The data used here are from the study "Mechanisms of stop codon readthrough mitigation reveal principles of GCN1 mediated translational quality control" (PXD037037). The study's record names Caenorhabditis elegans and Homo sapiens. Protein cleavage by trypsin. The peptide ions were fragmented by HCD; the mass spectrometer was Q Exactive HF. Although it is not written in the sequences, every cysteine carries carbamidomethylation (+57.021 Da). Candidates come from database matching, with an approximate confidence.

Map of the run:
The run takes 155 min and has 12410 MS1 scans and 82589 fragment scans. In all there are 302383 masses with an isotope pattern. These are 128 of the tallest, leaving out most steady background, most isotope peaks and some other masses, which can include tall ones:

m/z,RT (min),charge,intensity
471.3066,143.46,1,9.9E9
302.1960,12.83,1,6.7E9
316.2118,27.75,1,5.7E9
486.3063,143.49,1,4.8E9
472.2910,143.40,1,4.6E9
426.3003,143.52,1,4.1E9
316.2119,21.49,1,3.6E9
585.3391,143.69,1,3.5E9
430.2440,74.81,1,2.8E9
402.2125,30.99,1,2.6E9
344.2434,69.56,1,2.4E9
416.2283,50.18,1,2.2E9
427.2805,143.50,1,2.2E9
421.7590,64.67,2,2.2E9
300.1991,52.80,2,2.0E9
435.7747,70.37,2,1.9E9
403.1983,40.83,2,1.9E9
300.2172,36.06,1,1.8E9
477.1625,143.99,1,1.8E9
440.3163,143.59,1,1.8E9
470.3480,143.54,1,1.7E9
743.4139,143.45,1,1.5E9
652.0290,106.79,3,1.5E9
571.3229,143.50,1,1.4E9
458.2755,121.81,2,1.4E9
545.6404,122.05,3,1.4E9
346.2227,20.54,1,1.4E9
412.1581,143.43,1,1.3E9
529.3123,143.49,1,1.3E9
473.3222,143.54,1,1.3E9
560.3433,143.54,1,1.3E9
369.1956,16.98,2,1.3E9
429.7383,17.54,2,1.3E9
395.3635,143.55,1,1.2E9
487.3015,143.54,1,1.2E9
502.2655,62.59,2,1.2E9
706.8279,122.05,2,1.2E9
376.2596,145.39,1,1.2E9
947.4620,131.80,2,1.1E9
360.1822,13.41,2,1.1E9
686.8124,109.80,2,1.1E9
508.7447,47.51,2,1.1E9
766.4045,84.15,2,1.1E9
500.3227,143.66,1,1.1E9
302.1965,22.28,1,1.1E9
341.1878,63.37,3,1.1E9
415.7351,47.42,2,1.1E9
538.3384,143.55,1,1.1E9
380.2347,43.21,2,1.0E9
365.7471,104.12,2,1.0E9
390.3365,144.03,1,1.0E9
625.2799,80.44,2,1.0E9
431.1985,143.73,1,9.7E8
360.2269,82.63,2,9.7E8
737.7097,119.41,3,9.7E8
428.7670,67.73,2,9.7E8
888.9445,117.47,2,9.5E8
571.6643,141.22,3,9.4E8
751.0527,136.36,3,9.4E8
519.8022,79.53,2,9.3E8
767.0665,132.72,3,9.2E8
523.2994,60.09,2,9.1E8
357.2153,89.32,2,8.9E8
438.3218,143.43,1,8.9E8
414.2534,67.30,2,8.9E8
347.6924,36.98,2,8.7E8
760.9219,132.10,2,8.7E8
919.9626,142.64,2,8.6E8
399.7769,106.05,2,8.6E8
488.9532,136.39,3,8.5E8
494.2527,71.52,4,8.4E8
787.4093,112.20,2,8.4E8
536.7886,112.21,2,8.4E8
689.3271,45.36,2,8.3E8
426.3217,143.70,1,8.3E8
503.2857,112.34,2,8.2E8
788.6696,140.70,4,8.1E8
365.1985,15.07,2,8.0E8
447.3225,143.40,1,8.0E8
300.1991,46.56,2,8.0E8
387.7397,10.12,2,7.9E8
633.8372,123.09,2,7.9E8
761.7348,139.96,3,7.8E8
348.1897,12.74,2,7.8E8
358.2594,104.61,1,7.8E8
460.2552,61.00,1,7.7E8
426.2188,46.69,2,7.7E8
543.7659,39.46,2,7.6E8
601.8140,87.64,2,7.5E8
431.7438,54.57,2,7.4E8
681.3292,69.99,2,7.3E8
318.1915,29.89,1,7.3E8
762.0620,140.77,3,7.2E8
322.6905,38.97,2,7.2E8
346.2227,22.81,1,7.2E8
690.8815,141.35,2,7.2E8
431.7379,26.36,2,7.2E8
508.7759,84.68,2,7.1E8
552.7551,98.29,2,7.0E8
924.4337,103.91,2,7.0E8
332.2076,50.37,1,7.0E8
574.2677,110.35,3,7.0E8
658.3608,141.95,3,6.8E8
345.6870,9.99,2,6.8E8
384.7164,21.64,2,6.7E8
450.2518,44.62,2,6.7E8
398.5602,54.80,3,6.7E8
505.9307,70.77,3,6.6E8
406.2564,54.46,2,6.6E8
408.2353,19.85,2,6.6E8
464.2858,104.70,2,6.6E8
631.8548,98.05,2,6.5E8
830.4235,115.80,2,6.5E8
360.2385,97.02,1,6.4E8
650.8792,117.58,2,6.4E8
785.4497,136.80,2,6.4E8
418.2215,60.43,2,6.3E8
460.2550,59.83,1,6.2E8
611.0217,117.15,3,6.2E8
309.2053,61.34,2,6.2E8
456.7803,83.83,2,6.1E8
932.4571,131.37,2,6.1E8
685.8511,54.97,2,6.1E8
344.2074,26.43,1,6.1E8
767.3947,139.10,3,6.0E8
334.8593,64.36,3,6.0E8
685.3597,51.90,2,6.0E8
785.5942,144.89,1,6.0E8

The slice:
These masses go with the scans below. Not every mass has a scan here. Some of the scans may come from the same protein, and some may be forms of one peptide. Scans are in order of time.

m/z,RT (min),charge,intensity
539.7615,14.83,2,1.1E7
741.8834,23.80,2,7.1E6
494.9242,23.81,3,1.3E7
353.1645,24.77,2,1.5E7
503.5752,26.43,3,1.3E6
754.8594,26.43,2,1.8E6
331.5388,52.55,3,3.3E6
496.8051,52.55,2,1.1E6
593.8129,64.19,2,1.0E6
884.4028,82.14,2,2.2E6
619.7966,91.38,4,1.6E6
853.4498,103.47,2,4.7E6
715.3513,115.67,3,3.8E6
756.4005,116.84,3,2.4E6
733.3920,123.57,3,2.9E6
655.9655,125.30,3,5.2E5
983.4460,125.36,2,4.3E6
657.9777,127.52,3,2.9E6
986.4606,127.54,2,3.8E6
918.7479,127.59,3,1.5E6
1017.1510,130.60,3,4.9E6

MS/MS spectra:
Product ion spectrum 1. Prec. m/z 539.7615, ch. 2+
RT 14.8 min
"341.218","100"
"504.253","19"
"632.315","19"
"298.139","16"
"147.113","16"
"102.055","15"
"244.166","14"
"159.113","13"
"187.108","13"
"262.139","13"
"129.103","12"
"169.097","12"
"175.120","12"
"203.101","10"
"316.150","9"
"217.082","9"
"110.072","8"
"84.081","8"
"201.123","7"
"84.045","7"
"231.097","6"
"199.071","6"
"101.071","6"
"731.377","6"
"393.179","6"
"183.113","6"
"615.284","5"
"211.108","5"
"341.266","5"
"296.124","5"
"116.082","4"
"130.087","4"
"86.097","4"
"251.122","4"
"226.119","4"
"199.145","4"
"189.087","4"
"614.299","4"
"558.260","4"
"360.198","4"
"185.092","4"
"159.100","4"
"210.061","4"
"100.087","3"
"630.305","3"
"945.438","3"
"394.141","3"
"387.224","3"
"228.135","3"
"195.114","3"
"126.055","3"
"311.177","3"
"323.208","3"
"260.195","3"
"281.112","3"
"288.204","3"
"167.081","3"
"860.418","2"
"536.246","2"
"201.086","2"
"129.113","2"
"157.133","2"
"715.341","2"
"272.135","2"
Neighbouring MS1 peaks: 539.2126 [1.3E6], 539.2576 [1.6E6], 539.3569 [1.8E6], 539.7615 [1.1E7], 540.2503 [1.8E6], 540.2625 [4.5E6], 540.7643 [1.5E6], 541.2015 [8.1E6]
Annotation: none made
Putative IDs: unidentified

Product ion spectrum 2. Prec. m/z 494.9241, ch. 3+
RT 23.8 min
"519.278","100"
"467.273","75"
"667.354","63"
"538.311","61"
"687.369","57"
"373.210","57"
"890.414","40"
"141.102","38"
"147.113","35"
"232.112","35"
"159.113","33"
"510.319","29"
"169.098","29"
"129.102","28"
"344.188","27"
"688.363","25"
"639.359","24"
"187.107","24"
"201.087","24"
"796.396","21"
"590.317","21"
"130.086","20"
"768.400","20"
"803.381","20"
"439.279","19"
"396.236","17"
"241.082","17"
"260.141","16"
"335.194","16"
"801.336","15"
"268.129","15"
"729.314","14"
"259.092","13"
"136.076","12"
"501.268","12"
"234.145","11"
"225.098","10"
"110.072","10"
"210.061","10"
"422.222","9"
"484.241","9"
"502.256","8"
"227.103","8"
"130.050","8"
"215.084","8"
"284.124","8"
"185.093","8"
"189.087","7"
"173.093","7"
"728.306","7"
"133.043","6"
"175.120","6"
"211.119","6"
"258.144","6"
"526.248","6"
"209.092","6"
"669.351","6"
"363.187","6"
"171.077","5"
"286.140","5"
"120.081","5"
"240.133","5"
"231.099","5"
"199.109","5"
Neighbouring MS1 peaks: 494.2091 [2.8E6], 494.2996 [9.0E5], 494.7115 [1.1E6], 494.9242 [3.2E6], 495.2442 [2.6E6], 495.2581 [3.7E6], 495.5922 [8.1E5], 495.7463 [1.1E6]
Annotation:
* 147.113 = y1+ +K
* 234.145 = y2+ +S
* 335.194 = y3+ +T
* 422.222 = y4+ +S
* 519.278 = y5+ +P
* 260.141 = y5++
* 590.317 = y6+ +A
* 687.369 = y7+ +P
* 344.188 = y7++
* 396.236 = b4+
* 467.273 = b5+ +A
* 538.311 = b6+ +A
* 667.354 = b7+ +E
* 796.396 = b8+ +E
* 129.102 = y1-H2O+
* 130.086 = y1-NH3+
* 501.268 = y5-H2O+
* 502.256 = y5-NH3+
* 211.119 = b2-NH3+
* 439.279 = a5+
* 510.319 = a6+
* 639.359 = a7+
* 768.400 = a8+
* 141.102 = internal AP-CO
* 169.098 = internal AP
* 171.077 = internal ST-H2O
* 173.093 = internal AE-CO
* 185.093 = internal PS
* 189.087 = internal ST
* 199.109 = internal EP-CO
* 201.087 = internal AE
* 209.092 = internal EP-H2O
* 227.103 = internal EP
* 231.099 = internal EE-CO
* 240.133 = internal APA
* 241.082 = internal EE-H2O
* 259.092 = internal EE
* 268.129 = internal PST-H2O
* 286.140 = internal PST
Putative IDs:
#1 RAPAAAEEPAPSTSK, 99%
From: Pyr_redox_2 domain-containing protein (wah-1, Q9U229)

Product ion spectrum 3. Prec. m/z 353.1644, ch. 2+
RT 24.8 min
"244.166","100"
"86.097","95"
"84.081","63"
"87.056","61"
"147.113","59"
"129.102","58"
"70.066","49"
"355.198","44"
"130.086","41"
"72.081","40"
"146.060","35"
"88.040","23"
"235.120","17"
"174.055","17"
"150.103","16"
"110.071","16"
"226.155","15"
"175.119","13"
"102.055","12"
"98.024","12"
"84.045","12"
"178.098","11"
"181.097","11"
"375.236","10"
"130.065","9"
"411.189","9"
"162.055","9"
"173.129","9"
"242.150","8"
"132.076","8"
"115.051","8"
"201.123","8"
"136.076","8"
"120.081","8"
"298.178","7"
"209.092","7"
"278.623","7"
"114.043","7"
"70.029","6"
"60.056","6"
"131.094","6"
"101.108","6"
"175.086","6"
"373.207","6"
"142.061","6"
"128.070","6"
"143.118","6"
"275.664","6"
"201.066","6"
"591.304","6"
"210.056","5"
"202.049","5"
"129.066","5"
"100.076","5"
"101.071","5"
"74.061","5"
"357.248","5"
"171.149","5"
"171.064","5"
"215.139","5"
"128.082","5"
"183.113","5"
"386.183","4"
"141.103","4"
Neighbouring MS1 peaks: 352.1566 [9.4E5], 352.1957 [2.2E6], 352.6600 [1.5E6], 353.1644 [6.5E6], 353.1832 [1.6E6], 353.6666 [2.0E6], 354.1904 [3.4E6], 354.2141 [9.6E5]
Annotation: none made
Putative IDs: unknown

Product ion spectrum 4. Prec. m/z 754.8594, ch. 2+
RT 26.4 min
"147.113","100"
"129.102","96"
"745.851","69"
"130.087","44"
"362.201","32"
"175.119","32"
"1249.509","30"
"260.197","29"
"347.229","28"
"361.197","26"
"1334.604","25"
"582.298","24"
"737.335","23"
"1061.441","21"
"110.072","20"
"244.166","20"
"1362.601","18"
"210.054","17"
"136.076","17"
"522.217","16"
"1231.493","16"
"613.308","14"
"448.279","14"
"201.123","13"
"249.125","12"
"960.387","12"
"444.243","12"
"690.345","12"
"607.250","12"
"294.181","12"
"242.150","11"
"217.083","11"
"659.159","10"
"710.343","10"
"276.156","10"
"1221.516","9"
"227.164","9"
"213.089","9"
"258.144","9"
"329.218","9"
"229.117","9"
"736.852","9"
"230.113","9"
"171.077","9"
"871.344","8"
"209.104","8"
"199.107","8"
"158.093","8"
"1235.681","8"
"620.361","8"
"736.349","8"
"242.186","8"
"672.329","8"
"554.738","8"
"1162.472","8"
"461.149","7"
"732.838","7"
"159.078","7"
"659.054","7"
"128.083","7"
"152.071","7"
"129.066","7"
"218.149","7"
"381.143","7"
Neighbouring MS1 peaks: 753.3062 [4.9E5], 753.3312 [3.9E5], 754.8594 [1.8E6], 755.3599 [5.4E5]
Annotation:
* 147.113 = y1+ +K
* 260.197 = y2+ +L
* 347.229 = y3+ +S
* 448.279 = y4+ +T
* 620.361 = y6+ +AT
* 582.298 = y10++
* 690.345 = y12++ +SE
* 217.083 = b2+ +ES
* 960.387 = b8+
* 1061.441 = b9+ +T
* 1249.509 = b11+ +TS
* 1362.601 = b12+ +L
* 129.102 = y1-H2O+
* 130.087 = y1-NH3+
* 242.186 = y2-H2O+
* 329.218 = y3-H2O+
* 871.344 = b7-H2O+
* 522.217 = b9-H2O++
* 1231.493 = b11-H2O+
* 1221.516 = a11+
* 1334.604 = a12+
* 745.851 = p-H2O++
* 201.123 = internal SL
Putative IDs:
#1 ESEEREEATTSLK, 99%
From: HECT-type E3 ubiquitin transferase (eel-1, U4PBY0)

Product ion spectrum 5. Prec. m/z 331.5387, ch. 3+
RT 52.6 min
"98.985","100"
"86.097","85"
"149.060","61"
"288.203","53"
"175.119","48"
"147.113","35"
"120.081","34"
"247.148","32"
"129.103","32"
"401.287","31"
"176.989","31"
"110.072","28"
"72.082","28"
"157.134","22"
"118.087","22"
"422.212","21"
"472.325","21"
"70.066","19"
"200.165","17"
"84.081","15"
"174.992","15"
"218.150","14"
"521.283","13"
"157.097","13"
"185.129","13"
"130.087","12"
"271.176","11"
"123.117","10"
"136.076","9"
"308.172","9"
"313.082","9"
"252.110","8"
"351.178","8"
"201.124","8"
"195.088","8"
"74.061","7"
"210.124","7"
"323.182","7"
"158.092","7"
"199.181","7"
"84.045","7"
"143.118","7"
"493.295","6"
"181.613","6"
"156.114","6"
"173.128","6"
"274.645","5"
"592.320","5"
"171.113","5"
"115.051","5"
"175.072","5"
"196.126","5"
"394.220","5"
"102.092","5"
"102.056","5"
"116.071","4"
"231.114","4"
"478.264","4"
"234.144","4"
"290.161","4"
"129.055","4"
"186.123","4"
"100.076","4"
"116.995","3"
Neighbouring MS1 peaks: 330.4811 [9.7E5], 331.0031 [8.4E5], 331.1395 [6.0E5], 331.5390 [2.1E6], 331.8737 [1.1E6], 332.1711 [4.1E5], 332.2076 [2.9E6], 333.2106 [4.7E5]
Annotation:
* 175.119 = y1+ +R
* 288.203 = y2+ +L
* 401.287 = y3+ +L
* 472.325 = y4+ +A
* 171.113 = b2+ +AV
* 308.172 = b3+ +H
* 422.212 = b5+ +GG
* 521.283 = b6+ +V
* 592.320 = b7+ +A
* 158.092 = y1-NH3+
* 271.176 = y2-NH3+
* 290.161 = b3-H2O+
* 143.118 = a2+
* 394.220 = a5+
* 252.110 = internal HGG
* 351.178 = internal VHGG
* 72.082 = V immonium
* 86.097 = L/I immonium
* 110.072 = H immonium
Putative IDs:
#1 AVHGGVALLR, 99%
From: Pyr_redox_2 domain-containing protein (wah-1, Q9U229)

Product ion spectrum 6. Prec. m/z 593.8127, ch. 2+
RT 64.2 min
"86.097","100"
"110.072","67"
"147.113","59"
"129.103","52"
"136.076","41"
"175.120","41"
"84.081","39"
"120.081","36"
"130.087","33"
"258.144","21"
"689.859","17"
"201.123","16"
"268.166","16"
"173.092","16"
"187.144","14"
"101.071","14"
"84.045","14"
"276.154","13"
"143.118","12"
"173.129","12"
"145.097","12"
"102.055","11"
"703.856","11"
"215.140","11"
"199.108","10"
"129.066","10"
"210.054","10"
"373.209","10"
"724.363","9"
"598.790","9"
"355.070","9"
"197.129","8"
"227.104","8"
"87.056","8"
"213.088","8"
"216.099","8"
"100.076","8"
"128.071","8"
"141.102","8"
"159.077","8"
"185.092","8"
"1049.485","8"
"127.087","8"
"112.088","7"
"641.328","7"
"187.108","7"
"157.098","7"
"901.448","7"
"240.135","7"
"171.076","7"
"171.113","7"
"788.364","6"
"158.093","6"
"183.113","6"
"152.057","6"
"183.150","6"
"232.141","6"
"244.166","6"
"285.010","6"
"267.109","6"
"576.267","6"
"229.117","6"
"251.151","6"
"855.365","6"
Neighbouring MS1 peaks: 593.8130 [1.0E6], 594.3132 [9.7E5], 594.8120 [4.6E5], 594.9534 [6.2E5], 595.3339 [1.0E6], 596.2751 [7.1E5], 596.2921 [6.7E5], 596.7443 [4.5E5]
Annotation:
* 147.113 = y1+ +K
* 276.154 = y2+ +E
* 641.328 = y5+ +HLD
* 788.364 = y6+ +M(ox)
* 901.448 = y7+ +L
* 173.092 = b2+ +AT
* 129.103 = y1-H2O+
* 130.087 = y1-NH3+
* 258.144 = y2-H2O+
* 724.363 = y6-CH4SO+
* 268.166 = b3-H2O+
* 145.097 = a2+
* 84.045 = E-H2O immonium
* 84.081 = K-NH3 immonium
* 86.097 = L/I immonium
* 102.055 = E immonium
* 110.072 = H immonium
Putative IDs:
#1 ATLLM(ox)HLDEK, 99%
From: HECT-type E3 ubiquitin transferase (eel-1, U4PBY0)

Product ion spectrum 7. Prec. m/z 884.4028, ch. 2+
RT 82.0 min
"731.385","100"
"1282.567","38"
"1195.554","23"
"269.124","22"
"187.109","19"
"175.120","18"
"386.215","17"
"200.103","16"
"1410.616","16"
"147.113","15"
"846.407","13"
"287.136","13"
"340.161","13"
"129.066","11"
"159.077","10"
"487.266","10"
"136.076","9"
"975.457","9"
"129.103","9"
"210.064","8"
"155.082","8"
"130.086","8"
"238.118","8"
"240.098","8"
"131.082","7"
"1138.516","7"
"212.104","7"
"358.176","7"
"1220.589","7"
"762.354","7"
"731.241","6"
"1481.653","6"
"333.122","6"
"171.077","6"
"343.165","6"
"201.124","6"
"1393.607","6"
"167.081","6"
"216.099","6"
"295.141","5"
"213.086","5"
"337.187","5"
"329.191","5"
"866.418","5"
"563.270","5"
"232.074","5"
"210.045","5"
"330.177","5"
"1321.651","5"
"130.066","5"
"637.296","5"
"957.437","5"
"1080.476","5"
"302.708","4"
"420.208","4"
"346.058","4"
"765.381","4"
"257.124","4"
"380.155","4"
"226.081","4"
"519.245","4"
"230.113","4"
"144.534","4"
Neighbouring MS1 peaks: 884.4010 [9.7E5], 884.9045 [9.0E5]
Annotation:
* 175.120 = y1+ +R
* 329.191 = y3+ +PG
* 386.215 = y4+ +G
* 487.266 = y5+ +T
* 731.385 = y7+ +PF
* 846.407 = y8+ +D
* 975.457 = y9+ +E
* 1138.516 = y10+ +Y
* 1195.554 = y11+ +G
* 1282.567 = y12+ +S
* 1410.616 = y13+ +Q
* 1481.653 = y14+ +A
* 129.066 = b2+ +GA
* 200.103 = b3+ +A
* 287.136 = b4+ +S
* 358.176 = b5+ +A
* 957.437 = y9-H2O+
* 1393.607 = y13-NH3+
* 269.124 = b4-H2O+
* 340.161 = b5-H2O+
* 330.177 = a5+
* 131.082 = internal AS-CO
* 155.082 = internal GP
* 159.077 = internal AS
* 212.104 = internal GPG
* 213.086 = internal DP
* 216.099 = internal QS
* 230.113 = internal AAS
* 136.076 = Y immonium
Putative IDs:
#1 GAASAQSGYEDPFTGPGR, 99%
From: Ubiquitin fusion degradation protein 3 homolog (ufd-3, G5EES6)

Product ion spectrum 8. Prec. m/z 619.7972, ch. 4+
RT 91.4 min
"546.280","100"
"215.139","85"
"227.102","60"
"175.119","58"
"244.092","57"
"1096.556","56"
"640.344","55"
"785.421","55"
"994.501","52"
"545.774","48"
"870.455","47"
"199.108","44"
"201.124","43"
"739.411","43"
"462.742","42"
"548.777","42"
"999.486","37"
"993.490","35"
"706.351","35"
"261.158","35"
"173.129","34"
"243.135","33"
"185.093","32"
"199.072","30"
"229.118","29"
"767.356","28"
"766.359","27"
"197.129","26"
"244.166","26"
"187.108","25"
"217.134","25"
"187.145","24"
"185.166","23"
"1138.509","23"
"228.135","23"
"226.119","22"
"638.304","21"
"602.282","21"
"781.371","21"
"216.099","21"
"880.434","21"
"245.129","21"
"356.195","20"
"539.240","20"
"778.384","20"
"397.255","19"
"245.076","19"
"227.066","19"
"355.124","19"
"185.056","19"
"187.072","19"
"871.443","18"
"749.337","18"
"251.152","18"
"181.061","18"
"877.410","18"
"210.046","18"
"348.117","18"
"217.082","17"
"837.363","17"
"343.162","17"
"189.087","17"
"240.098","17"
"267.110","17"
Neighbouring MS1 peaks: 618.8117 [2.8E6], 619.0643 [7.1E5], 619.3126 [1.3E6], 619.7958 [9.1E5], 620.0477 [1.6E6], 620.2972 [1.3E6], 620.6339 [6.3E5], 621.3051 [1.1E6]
Annotation:
* 397.255 = y3+ +HIK
* 640.344 = y5+ +NE
* 739.411 = y6+ +V
* 870.455 = y7+ +M
* 999.486 = y8+ +E
* 1096.556 = y9+ +P
* 548.777 = y9++
* 243.135 = b2+ +IE
* 781.371 = b7+
* 880.434 = b8+ +V
* 215.139 = a2+
* 216.099 = internal GAS
* 343.162 = internal VNE
* 356.195 = internal VQQ
Putative IDs:
#1 IEGASHWVQQDEPEMVNEHIK, 90%
From: Epoxide hydrolase 1 (ceeh-1, G5EBI4)

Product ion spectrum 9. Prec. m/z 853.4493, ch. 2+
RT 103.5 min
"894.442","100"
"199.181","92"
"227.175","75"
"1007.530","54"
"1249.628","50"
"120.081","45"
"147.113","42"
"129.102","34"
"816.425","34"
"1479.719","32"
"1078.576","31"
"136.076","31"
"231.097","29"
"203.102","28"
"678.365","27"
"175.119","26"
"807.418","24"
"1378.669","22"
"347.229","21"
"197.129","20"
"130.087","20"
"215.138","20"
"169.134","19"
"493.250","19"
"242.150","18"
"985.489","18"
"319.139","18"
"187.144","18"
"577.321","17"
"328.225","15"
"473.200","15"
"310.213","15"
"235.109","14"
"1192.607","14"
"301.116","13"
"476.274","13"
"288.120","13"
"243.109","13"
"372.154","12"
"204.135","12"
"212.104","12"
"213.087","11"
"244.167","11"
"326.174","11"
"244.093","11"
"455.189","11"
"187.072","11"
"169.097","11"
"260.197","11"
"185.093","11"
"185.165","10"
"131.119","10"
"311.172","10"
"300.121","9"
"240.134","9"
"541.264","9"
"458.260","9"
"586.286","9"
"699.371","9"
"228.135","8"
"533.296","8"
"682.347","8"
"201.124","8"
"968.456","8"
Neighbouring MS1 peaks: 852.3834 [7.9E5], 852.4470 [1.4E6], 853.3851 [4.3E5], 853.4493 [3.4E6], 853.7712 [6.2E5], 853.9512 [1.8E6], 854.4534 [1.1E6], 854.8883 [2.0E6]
Annotation:
* 147.113 = y1+ +K
* 260.197 = y2+ +L
* 347.229 = y3+ +S
* 476.274 = y4+ +E
* 577.321 = y5+ +T
* 678.365 = y6+ +T
* 807.418 = y7+ +E
* 894.442 = y8+ +S
* 1007.530 = y9+ +I
* 1192.607 = y11+ +NA
* 1249.628 = y12+ +G
* 1378.669 = y13+ +E
* 1479.719 = y14+ +T
* 227.175 = b2+ +IL
* 328.225 = b3+ +T
* 699.371 = b7+
* 129.102 = y1-H2O+
* 130.087 = y1-NH3+
* 458.260 = y4-H2O+
* 310.213 = b3-H2O+
* 682.347 = b7-NH3+
* 199.181 = a2+
* 185.093 = internal TT-H2O
* 187.072 = internal EG
* 187.144 = internal LT-CO
* 197.129 = internal LT-H2O
* 201.124 = internal IS
* 203.102 = internal TT
* 213.087 = internal TE-H2O
* 215.138 = internal LT
* 231.097 = internal TE
* 243.109 = internal GNA
* 288.120 = internal TEG
* 301.116 = internal EGN
* 372.154 = internal EGNA
Putative IDs:
#1 ILTEGNAISETTESLK, 99%
From: Protein bicaudal D homolog (bicd-1, V6CJ04)

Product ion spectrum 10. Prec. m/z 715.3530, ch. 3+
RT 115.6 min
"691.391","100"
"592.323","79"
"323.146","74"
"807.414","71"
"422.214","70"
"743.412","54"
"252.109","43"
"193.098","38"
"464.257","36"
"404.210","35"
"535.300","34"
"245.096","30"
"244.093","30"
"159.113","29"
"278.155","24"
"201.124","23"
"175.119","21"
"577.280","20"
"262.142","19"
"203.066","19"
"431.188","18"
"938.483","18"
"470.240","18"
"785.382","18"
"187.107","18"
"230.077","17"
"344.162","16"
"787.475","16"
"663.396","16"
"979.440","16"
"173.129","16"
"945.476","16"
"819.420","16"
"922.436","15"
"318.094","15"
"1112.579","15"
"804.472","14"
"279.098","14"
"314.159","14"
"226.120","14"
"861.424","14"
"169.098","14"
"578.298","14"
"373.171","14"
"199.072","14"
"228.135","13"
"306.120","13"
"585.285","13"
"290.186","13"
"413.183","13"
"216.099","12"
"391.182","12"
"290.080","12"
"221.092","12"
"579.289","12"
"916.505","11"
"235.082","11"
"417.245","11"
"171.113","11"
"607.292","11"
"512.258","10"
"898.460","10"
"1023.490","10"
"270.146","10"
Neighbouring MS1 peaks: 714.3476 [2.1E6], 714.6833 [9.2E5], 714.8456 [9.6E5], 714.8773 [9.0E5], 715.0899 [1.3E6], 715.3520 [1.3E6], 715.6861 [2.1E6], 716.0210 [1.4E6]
Annotation:
* 278.155 = y2+ +MK
* 464.257 = y4+ +SV
* 807.414 = y7+ +PM(ox)V
* 404.210 = y7++
* 922.436 = y8+ +D
* 1023.490 = y9+ +T
* 252.109 = b2+ +NH
* 323.146 = b3+ +A
* 422.214 = b4+ +V
* 535.300 = b5+ +I
* 592.323 = b6+ +G
* 691.391 = b7+ +V
* 804.472 = b8+ +L
* 743.412 = y7-CH4SO+
* 235.082 = b2-NH3+
* 306.120 = b3-NH3+
* 663.396 = a7+
* 159.113 = internal VS-CO
* 169.098 = internal VS-H2O
* 171.113 = internal AV
* 173.129 = internal LS-CO
* 187.107 = internal VS
* 201.124 = internal LS
* 203.066 = internal SD
* 245.096 = internal PM(ox)
* 318.094 = internal SDD
* 344.162 = internal PM(ox)V
Putative IDs:
#1 NHAVIGVLSDDTDPM(ox)VSVMK, 99%
From: Probable 26S proteasome regulatory subunit 4 (rpt-2, O16368)
Probably mixed in: ERLEEQLNTDEGSLLLER/3 at m/z 715.37, with y1+ 175.119, y3+ 417.245, b6+ 785.382, y7+ 787.475, b7+ 898.460

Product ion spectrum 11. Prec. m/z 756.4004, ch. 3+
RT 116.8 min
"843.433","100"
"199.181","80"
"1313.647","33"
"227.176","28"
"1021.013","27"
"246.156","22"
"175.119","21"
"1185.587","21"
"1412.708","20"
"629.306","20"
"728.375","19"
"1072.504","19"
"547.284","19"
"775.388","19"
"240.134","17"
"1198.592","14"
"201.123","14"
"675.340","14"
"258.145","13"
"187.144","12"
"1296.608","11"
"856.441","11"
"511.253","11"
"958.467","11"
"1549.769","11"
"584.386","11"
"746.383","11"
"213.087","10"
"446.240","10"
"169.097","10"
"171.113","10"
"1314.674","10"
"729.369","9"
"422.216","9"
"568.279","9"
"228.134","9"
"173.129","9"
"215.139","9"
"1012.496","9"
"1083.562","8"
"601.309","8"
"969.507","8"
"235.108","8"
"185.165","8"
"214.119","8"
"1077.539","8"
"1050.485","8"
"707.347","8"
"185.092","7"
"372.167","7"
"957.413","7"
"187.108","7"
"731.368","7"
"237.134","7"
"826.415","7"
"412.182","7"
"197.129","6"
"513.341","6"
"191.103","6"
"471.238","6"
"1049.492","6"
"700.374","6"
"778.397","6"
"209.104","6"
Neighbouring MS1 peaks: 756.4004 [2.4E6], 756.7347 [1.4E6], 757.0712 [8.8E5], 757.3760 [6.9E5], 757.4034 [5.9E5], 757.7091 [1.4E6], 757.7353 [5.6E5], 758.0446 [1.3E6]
Annotation:
* 175.119 = y1+ +R
* 246.156 = y2+ +A
* 446.240 = y4+ +AE
* 547.284 = y5+ +T
* 675.340 = y6+ +Q
* 746.383 = y7+ +A
* 843.433 = y8+ +P
* 422.216 = y8++
* 958.467 = y9+ +D
* 1072.504 = y10+ +N
* 1185.587 = y11+ +L
* 1313.647 = y12+ +Q
* 1412.708 = y13+ +V
* 1549.769 = y14+ +H
* 775.388 = y14++
* 1021.013 = y19++
* 1077.539 = y20++ +L
* 227.176 = b2+ +IL
* 728.375 = y7-H2O+
* 826.415 = y8-NH3+
* 1296.608 = y12-NH3+
* 1012.496 = y19-NH3++
* 199.181 = a2+
* 169.097 = internal PA
* 171.113 = internal LG
* 173.129 = internal SL-CO
* 185.092 = internal DP-CO
* 201.123 = internal SL
* 209.104 = internal AH
* 213.087 = internal DP
* 228.134 = internal VQ
* 235.108 = internal YA
* 237.134 = internal HV
* 240.134 = internal LGS-H2O
* 258.145 = internal LGS
* 372.167 = internal YAH
* 412.182 = internal DPAQ
* 471.238 = internal YAHV
Putative IDs:
#1 ILGSLYAHVQLNDPAQTAEAR, 99%
From: RNA polymerase-associated protein CTR9 (ctr-9, Q03560)

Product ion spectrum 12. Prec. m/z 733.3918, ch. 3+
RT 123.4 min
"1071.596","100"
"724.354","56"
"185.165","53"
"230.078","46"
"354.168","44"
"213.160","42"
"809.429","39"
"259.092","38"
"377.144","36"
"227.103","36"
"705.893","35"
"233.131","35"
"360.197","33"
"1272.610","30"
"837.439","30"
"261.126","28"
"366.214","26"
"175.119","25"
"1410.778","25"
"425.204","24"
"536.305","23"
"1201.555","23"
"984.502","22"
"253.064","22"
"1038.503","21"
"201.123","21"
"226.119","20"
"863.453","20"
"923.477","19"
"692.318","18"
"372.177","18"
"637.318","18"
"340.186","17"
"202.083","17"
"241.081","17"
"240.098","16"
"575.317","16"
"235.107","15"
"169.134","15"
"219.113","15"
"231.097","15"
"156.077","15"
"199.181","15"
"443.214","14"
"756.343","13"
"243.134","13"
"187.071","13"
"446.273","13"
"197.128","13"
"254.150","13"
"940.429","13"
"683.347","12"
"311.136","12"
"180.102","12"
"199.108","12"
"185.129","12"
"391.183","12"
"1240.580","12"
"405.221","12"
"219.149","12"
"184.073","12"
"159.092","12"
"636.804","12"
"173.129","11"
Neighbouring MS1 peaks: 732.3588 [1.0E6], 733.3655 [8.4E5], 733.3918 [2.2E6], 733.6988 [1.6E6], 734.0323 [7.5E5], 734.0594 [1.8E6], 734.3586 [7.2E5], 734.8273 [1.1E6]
Annotation:
* 1071.596 = y9+
* 536.305 = y9++
* 1410.778 = y12+ +PEL
* 705.893 = y12++
* 863.453 = y15++ +GEE
* 213.160 = b2+ +VL
* 360.197 = b3+ +M(ox)
* 984.502 = y17-H2O++
* 185.165 = a2+
* 340.186 = internal PEL
Putative IDs:
#1 VLM(ox)IGEEPELPYNRPPLSK, 90%
From: Pyr_redox_2 domain-containing protein (wah-1, Q9U229)

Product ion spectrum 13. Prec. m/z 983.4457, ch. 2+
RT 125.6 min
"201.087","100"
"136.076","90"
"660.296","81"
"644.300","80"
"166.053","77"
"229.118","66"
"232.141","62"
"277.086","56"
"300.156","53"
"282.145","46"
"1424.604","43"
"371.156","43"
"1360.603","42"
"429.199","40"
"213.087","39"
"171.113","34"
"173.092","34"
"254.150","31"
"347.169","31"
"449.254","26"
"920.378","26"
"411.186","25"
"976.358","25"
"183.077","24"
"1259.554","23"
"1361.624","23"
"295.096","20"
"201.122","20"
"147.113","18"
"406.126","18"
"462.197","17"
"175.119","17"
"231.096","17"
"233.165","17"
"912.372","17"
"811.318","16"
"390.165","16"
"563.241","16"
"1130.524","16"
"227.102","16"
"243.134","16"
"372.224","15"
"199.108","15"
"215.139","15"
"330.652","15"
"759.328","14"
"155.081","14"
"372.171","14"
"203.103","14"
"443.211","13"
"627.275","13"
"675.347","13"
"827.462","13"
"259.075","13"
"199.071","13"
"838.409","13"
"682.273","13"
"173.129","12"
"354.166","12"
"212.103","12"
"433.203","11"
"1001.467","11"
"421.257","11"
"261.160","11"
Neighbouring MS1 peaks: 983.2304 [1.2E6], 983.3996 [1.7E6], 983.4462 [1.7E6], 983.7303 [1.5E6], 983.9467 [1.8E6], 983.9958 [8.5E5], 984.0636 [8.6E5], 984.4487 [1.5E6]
Annotation:
* 166.053 = y1+ +M(ox)
* 295.096 = y2+ +E
* 976.358 = y7+
* 1424.604 = y11+
* 201.087 = b2+ +EA
* 300.156 = b3+ +V
* 429.199 = b4+ +E
* 231.096 = y2-CH4SO+
* 277.086 = y2-H2O+
* 406.126 = y3-H2O+
* 1360.603 = y11-CH4SO+
* 183.077 = b2-H2O+
* 282.145 = b3-H2O+
* 411.186 = b4-H2O+
* 173.092 = a2+
* 390.165 = internal PEY
* 449.254 = internal PLTH
* 675.347 = internal PLTHPE
* 682.273 = internal PEYYE
* 811.318 = internal PEYYEE
* 136.076 = Y immonium
Putative IDs:
#1 EAVELPLTHPEYYEEM(ox), 90%
From: Probable 26S proteasome regulatory subunit 4 (rpt-2, O16368)

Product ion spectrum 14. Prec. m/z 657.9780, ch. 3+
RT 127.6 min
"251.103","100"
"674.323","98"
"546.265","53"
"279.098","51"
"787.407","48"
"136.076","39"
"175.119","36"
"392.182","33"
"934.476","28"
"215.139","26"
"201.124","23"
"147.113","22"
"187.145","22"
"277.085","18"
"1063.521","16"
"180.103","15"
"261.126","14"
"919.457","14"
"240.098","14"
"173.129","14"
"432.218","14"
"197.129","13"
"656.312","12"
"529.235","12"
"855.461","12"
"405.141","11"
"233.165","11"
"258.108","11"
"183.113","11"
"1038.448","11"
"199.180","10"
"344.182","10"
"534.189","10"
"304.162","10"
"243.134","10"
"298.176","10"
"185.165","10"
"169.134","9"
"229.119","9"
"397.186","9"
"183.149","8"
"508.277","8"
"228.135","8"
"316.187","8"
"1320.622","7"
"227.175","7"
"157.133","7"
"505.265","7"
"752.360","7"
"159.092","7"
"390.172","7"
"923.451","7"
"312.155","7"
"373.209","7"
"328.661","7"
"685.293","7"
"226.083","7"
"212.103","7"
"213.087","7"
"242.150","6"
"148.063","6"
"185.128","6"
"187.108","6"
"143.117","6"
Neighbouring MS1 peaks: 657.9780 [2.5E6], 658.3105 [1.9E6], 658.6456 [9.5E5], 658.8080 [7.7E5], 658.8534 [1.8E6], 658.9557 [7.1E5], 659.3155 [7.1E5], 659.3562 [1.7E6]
Annotation:
* 175.119 = y1+ +R
* 304.162 = y2+ +E
* 432.218 = y3+ +Q
* 546.265 = y4+ +N
* 674.323 = y5+ +Q
* 787.407 = y6+ +I
* 934.476 = y7+ +F
* 1063.521 = y8+ +E
* 1320.622 = y10+ +EQ
* 279.098 = b2+ +DY
* 392.182 = b3+ +L
* 505.265 = b4+ +L
* 1038.448 = b8+
* 529.235 = y4-NH3+
* 656.312 = y5-H2O+
* 328.661 = y5-H2O++
* 251.103 = a2+
* 199.180 = internal LL-CO
* 227.175 = internal LL
* 240.098 = internal EQ-H2O
* 242.150 = internal IQ
* 258.108 = internal EQ
* 261.126 = internal LM(ox)
* 277.085 = internal M(ox)E
* 390.172 = internal LM(ox)E
* 405.141 = internal M(ox)EQ
* 534.189 = internal M(ox)EQE
* 136.076 = Y immonium
Putative IDs:
#1 DYLLM(ox)EQEFIQNQER, 99%
From: Probable 26S proteasome regulatory subunit 4 (rpt-2, O16368)

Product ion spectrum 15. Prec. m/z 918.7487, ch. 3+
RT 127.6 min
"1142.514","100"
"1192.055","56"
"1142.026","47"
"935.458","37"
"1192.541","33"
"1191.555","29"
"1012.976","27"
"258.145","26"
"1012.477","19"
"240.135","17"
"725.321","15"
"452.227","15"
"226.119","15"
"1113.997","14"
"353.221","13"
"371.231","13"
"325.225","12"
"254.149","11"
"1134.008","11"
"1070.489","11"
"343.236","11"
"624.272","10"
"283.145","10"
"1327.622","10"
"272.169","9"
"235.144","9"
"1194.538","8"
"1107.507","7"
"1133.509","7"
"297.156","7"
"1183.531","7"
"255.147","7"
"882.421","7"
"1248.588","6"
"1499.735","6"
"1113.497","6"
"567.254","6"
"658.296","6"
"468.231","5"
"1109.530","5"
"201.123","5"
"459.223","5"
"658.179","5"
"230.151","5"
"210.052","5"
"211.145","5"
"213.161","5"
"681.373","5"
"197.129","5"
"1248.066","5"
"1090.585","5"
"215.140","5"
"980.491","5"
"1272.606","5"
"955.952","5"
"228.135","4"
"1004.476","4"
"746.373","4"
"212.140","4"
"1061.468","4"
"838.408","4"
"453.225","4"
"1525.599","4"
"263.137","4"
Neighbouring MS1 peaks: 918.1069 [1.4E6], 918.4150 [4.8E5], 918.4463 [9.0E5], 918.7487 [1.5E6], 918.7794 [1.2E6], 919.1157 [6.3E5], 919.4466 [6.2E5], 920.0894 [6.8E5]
Annotation:
* 452.227 = y4+
* 567.254 = y5+ +D
* 624.272 = y6+ +G
* 725.321 = y7+ +T
* 838.408 = y8+ +L
* 935.458 = y9+ +P
* 468.231 = y9++
* 1107.507 = y11+ +GD
* 1194.538 = y12+ +S
* 263.137 = b2+ +YV
* 459.223 = y9-H2O++
* 235.144 = a2+
Putative IDs:
#1 YVPQASNSSGFDTGFSGDPLTGDGGYR as its M+2 isotope, 90%
From: Ubiquitin fusion degradation protein 3 homolog (ufd-3, G5EES6)

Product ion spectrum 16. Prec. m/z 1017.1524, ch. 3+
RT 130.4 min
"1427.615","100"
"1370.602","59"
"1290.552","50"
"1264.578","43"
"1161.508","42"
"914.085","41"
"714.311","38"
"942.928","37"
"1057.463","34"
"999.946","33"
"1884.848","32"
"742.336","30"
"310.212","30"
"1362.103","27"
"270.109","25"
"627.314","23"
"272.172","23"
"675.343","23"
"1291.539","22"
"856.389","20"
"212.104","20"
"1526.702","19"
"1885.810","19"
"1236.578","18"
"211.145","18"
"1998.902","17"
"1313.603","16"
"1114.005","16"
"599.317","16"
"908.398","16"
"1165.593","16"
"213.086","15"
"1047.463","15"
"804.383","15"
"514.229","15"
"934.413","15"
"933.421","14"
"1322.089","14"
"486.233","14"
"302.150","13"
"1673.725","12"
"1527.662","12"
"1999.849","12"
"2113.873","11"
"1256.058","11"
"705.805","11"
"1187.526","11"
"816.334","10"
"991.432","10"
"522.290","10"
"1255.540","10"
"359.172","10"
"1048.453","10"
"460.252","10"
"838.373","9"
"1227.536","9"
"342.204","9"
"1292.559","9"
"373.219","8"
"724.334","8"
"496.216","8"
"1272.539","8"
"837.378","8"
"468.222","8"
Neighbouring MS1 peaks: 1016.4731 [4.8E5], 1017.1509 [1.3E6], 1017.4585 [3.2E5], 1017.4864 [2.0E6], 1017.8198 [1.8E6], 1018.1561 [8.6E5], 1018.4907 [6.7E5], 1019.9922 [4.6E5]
Annotation:
* 272.172 = y2+ +PR
* 373.219 = y3+ +T
* 460.252 = y4+ +S
* 675.343 = y6+ +SQ
* 804.383 = y7+ +E
* 933.421 = y8+ +E
* 1047.463 = y9+ +N
* 1161.508 = y10+ +N
* 1290.552 = y11+ +E
* 1427.615 = y12+ +H
* 714.311 = y12++
* 837.378 = y14++ +FV
* 1884.848 = y16+ +PN
* 942.928 = y16++
* 1998.902 = y17+ +N
* 999.946 = y17++
* 1057.463 = y18++ +D
* 1114.005 = y19++ +I
* 1187.526 = y20++ +F
* 1264.578 = y22++ +GP
* 1322.089 = y23++ +D
* 1370.602 = y24++ +P
* 914.085 = y24+++
* 310.212 = b3+ +VPI
* 522.290 = b5+ +PD
* 1165.593 = b11+
* 1272.539 = y11-H2O+
* 934.413 = y16-NH3++
* 991.432 = y17-NH3++
* 1048.453 = y18-H2O++
* 1256.058 = y22-NH3++
* 1362.103 = y24-NH3++
* 211.145 = internal PI
* 212.104 = internal NP
* 213.086 = internal PD
* 270.109 = internal PDG
* 302.150 = internal GPF
* 359.172 = internal PNF
* 514.229 = internal PDGPF
* 627.314 = internal PDGPFI
Putative IDs:
#1 VPIPDGPFIDNPNFVHENNEESQSTPR, 99%
From: Solute carrier family 12 member 9 (CELE_T04B8.5, Q6A583)

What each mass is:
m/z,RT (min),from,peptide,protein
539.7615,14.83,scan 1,unknown,-
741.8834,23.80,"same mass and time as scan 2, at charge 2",RAPAAAEEPAPSTSK,wah-1
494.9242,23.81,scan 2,RAPAAAEEPAPSTSK,wah-1
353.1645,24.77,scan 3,unknown,-
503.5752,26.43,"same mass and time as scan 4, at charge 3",ESEEREEATTSLK,eel-1
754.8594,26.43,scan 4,ESEEREEATTSLK,eel-1
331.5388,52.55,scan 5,AVHGGVALLR,wah-1
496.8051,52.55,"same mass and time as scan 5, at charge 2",AVHGGVALLR,wah-1
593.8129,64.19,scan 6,ATLLM(ox)HLDEK,eel-1
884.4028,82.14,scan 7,GAASAQSGYEDPFTGPGR,ufd-3
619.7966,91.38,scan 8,IEGASHWVQQDEPEMVNEHIK,ceeh-1
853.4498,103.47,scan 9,ILTEGNAISETTESLK,bicd-1
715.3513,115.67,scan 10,NHAVIGVLSDDTDPM(ox)VSVMK,rpt-2
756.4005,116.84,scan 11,ILGSLYAHVQLNDPAQTAEAR,ctr-9
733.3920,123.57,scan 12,VLM(ox)IGEEPELPYNRPPLSK,wah-1
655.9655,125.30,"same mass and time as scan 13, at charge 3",EAVELPLTHPEYYEEM(ox),rpt-2
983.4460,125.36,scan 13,EAVELPLTHPEYYEEM(ox),rpt-2
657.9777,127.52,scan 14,DYLLM(ox)EQEFIQNQER,rpt-2
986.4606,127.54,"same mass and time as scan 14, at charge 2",DYLLM(ox)EQEFIQNQER,rpt-2
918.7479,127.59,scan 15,YVPQASNSSGFDTGFSGDPLTGDGGYR as its M+2 isotope,ufd-3
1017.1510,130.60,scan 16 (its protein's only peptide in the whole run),VPIPDGPFIDNPNFVHENNEESQSTPR,Solute carrier family 12 member 9 (Q6A583) (rests on one peptide)

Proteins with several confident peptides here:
- Scans 2, 5 and 12: 3 peptides of Pyr_redox_2 domain-containing protein (wah-1, Q9U229). These scans cover residues 191-205, 267-285 and 328-337 of its 700 residues.
- Scans 4 and 6: 2 peptides of HECT-type E3 ubiquitin transferase (eel-1, U4PBY0). These scans cover residues 1008-1017 and 2201-2213 of its 4185 residues.
- Scans 7 and 15: 2 peptides of Ubiquitin fusion degradation protein 3 homolog (ufd-3, G5EES6). These scans cover residues 493-510 and 533-559 of its 860 residues.
- Scans 10, 13 and 14: 3 peptides of Probable 26S proteasome regulatory subunit 4 (rpt-2, O16368). These scans cover residues 73-87, 159-178 and 202-217 of its 443 residues.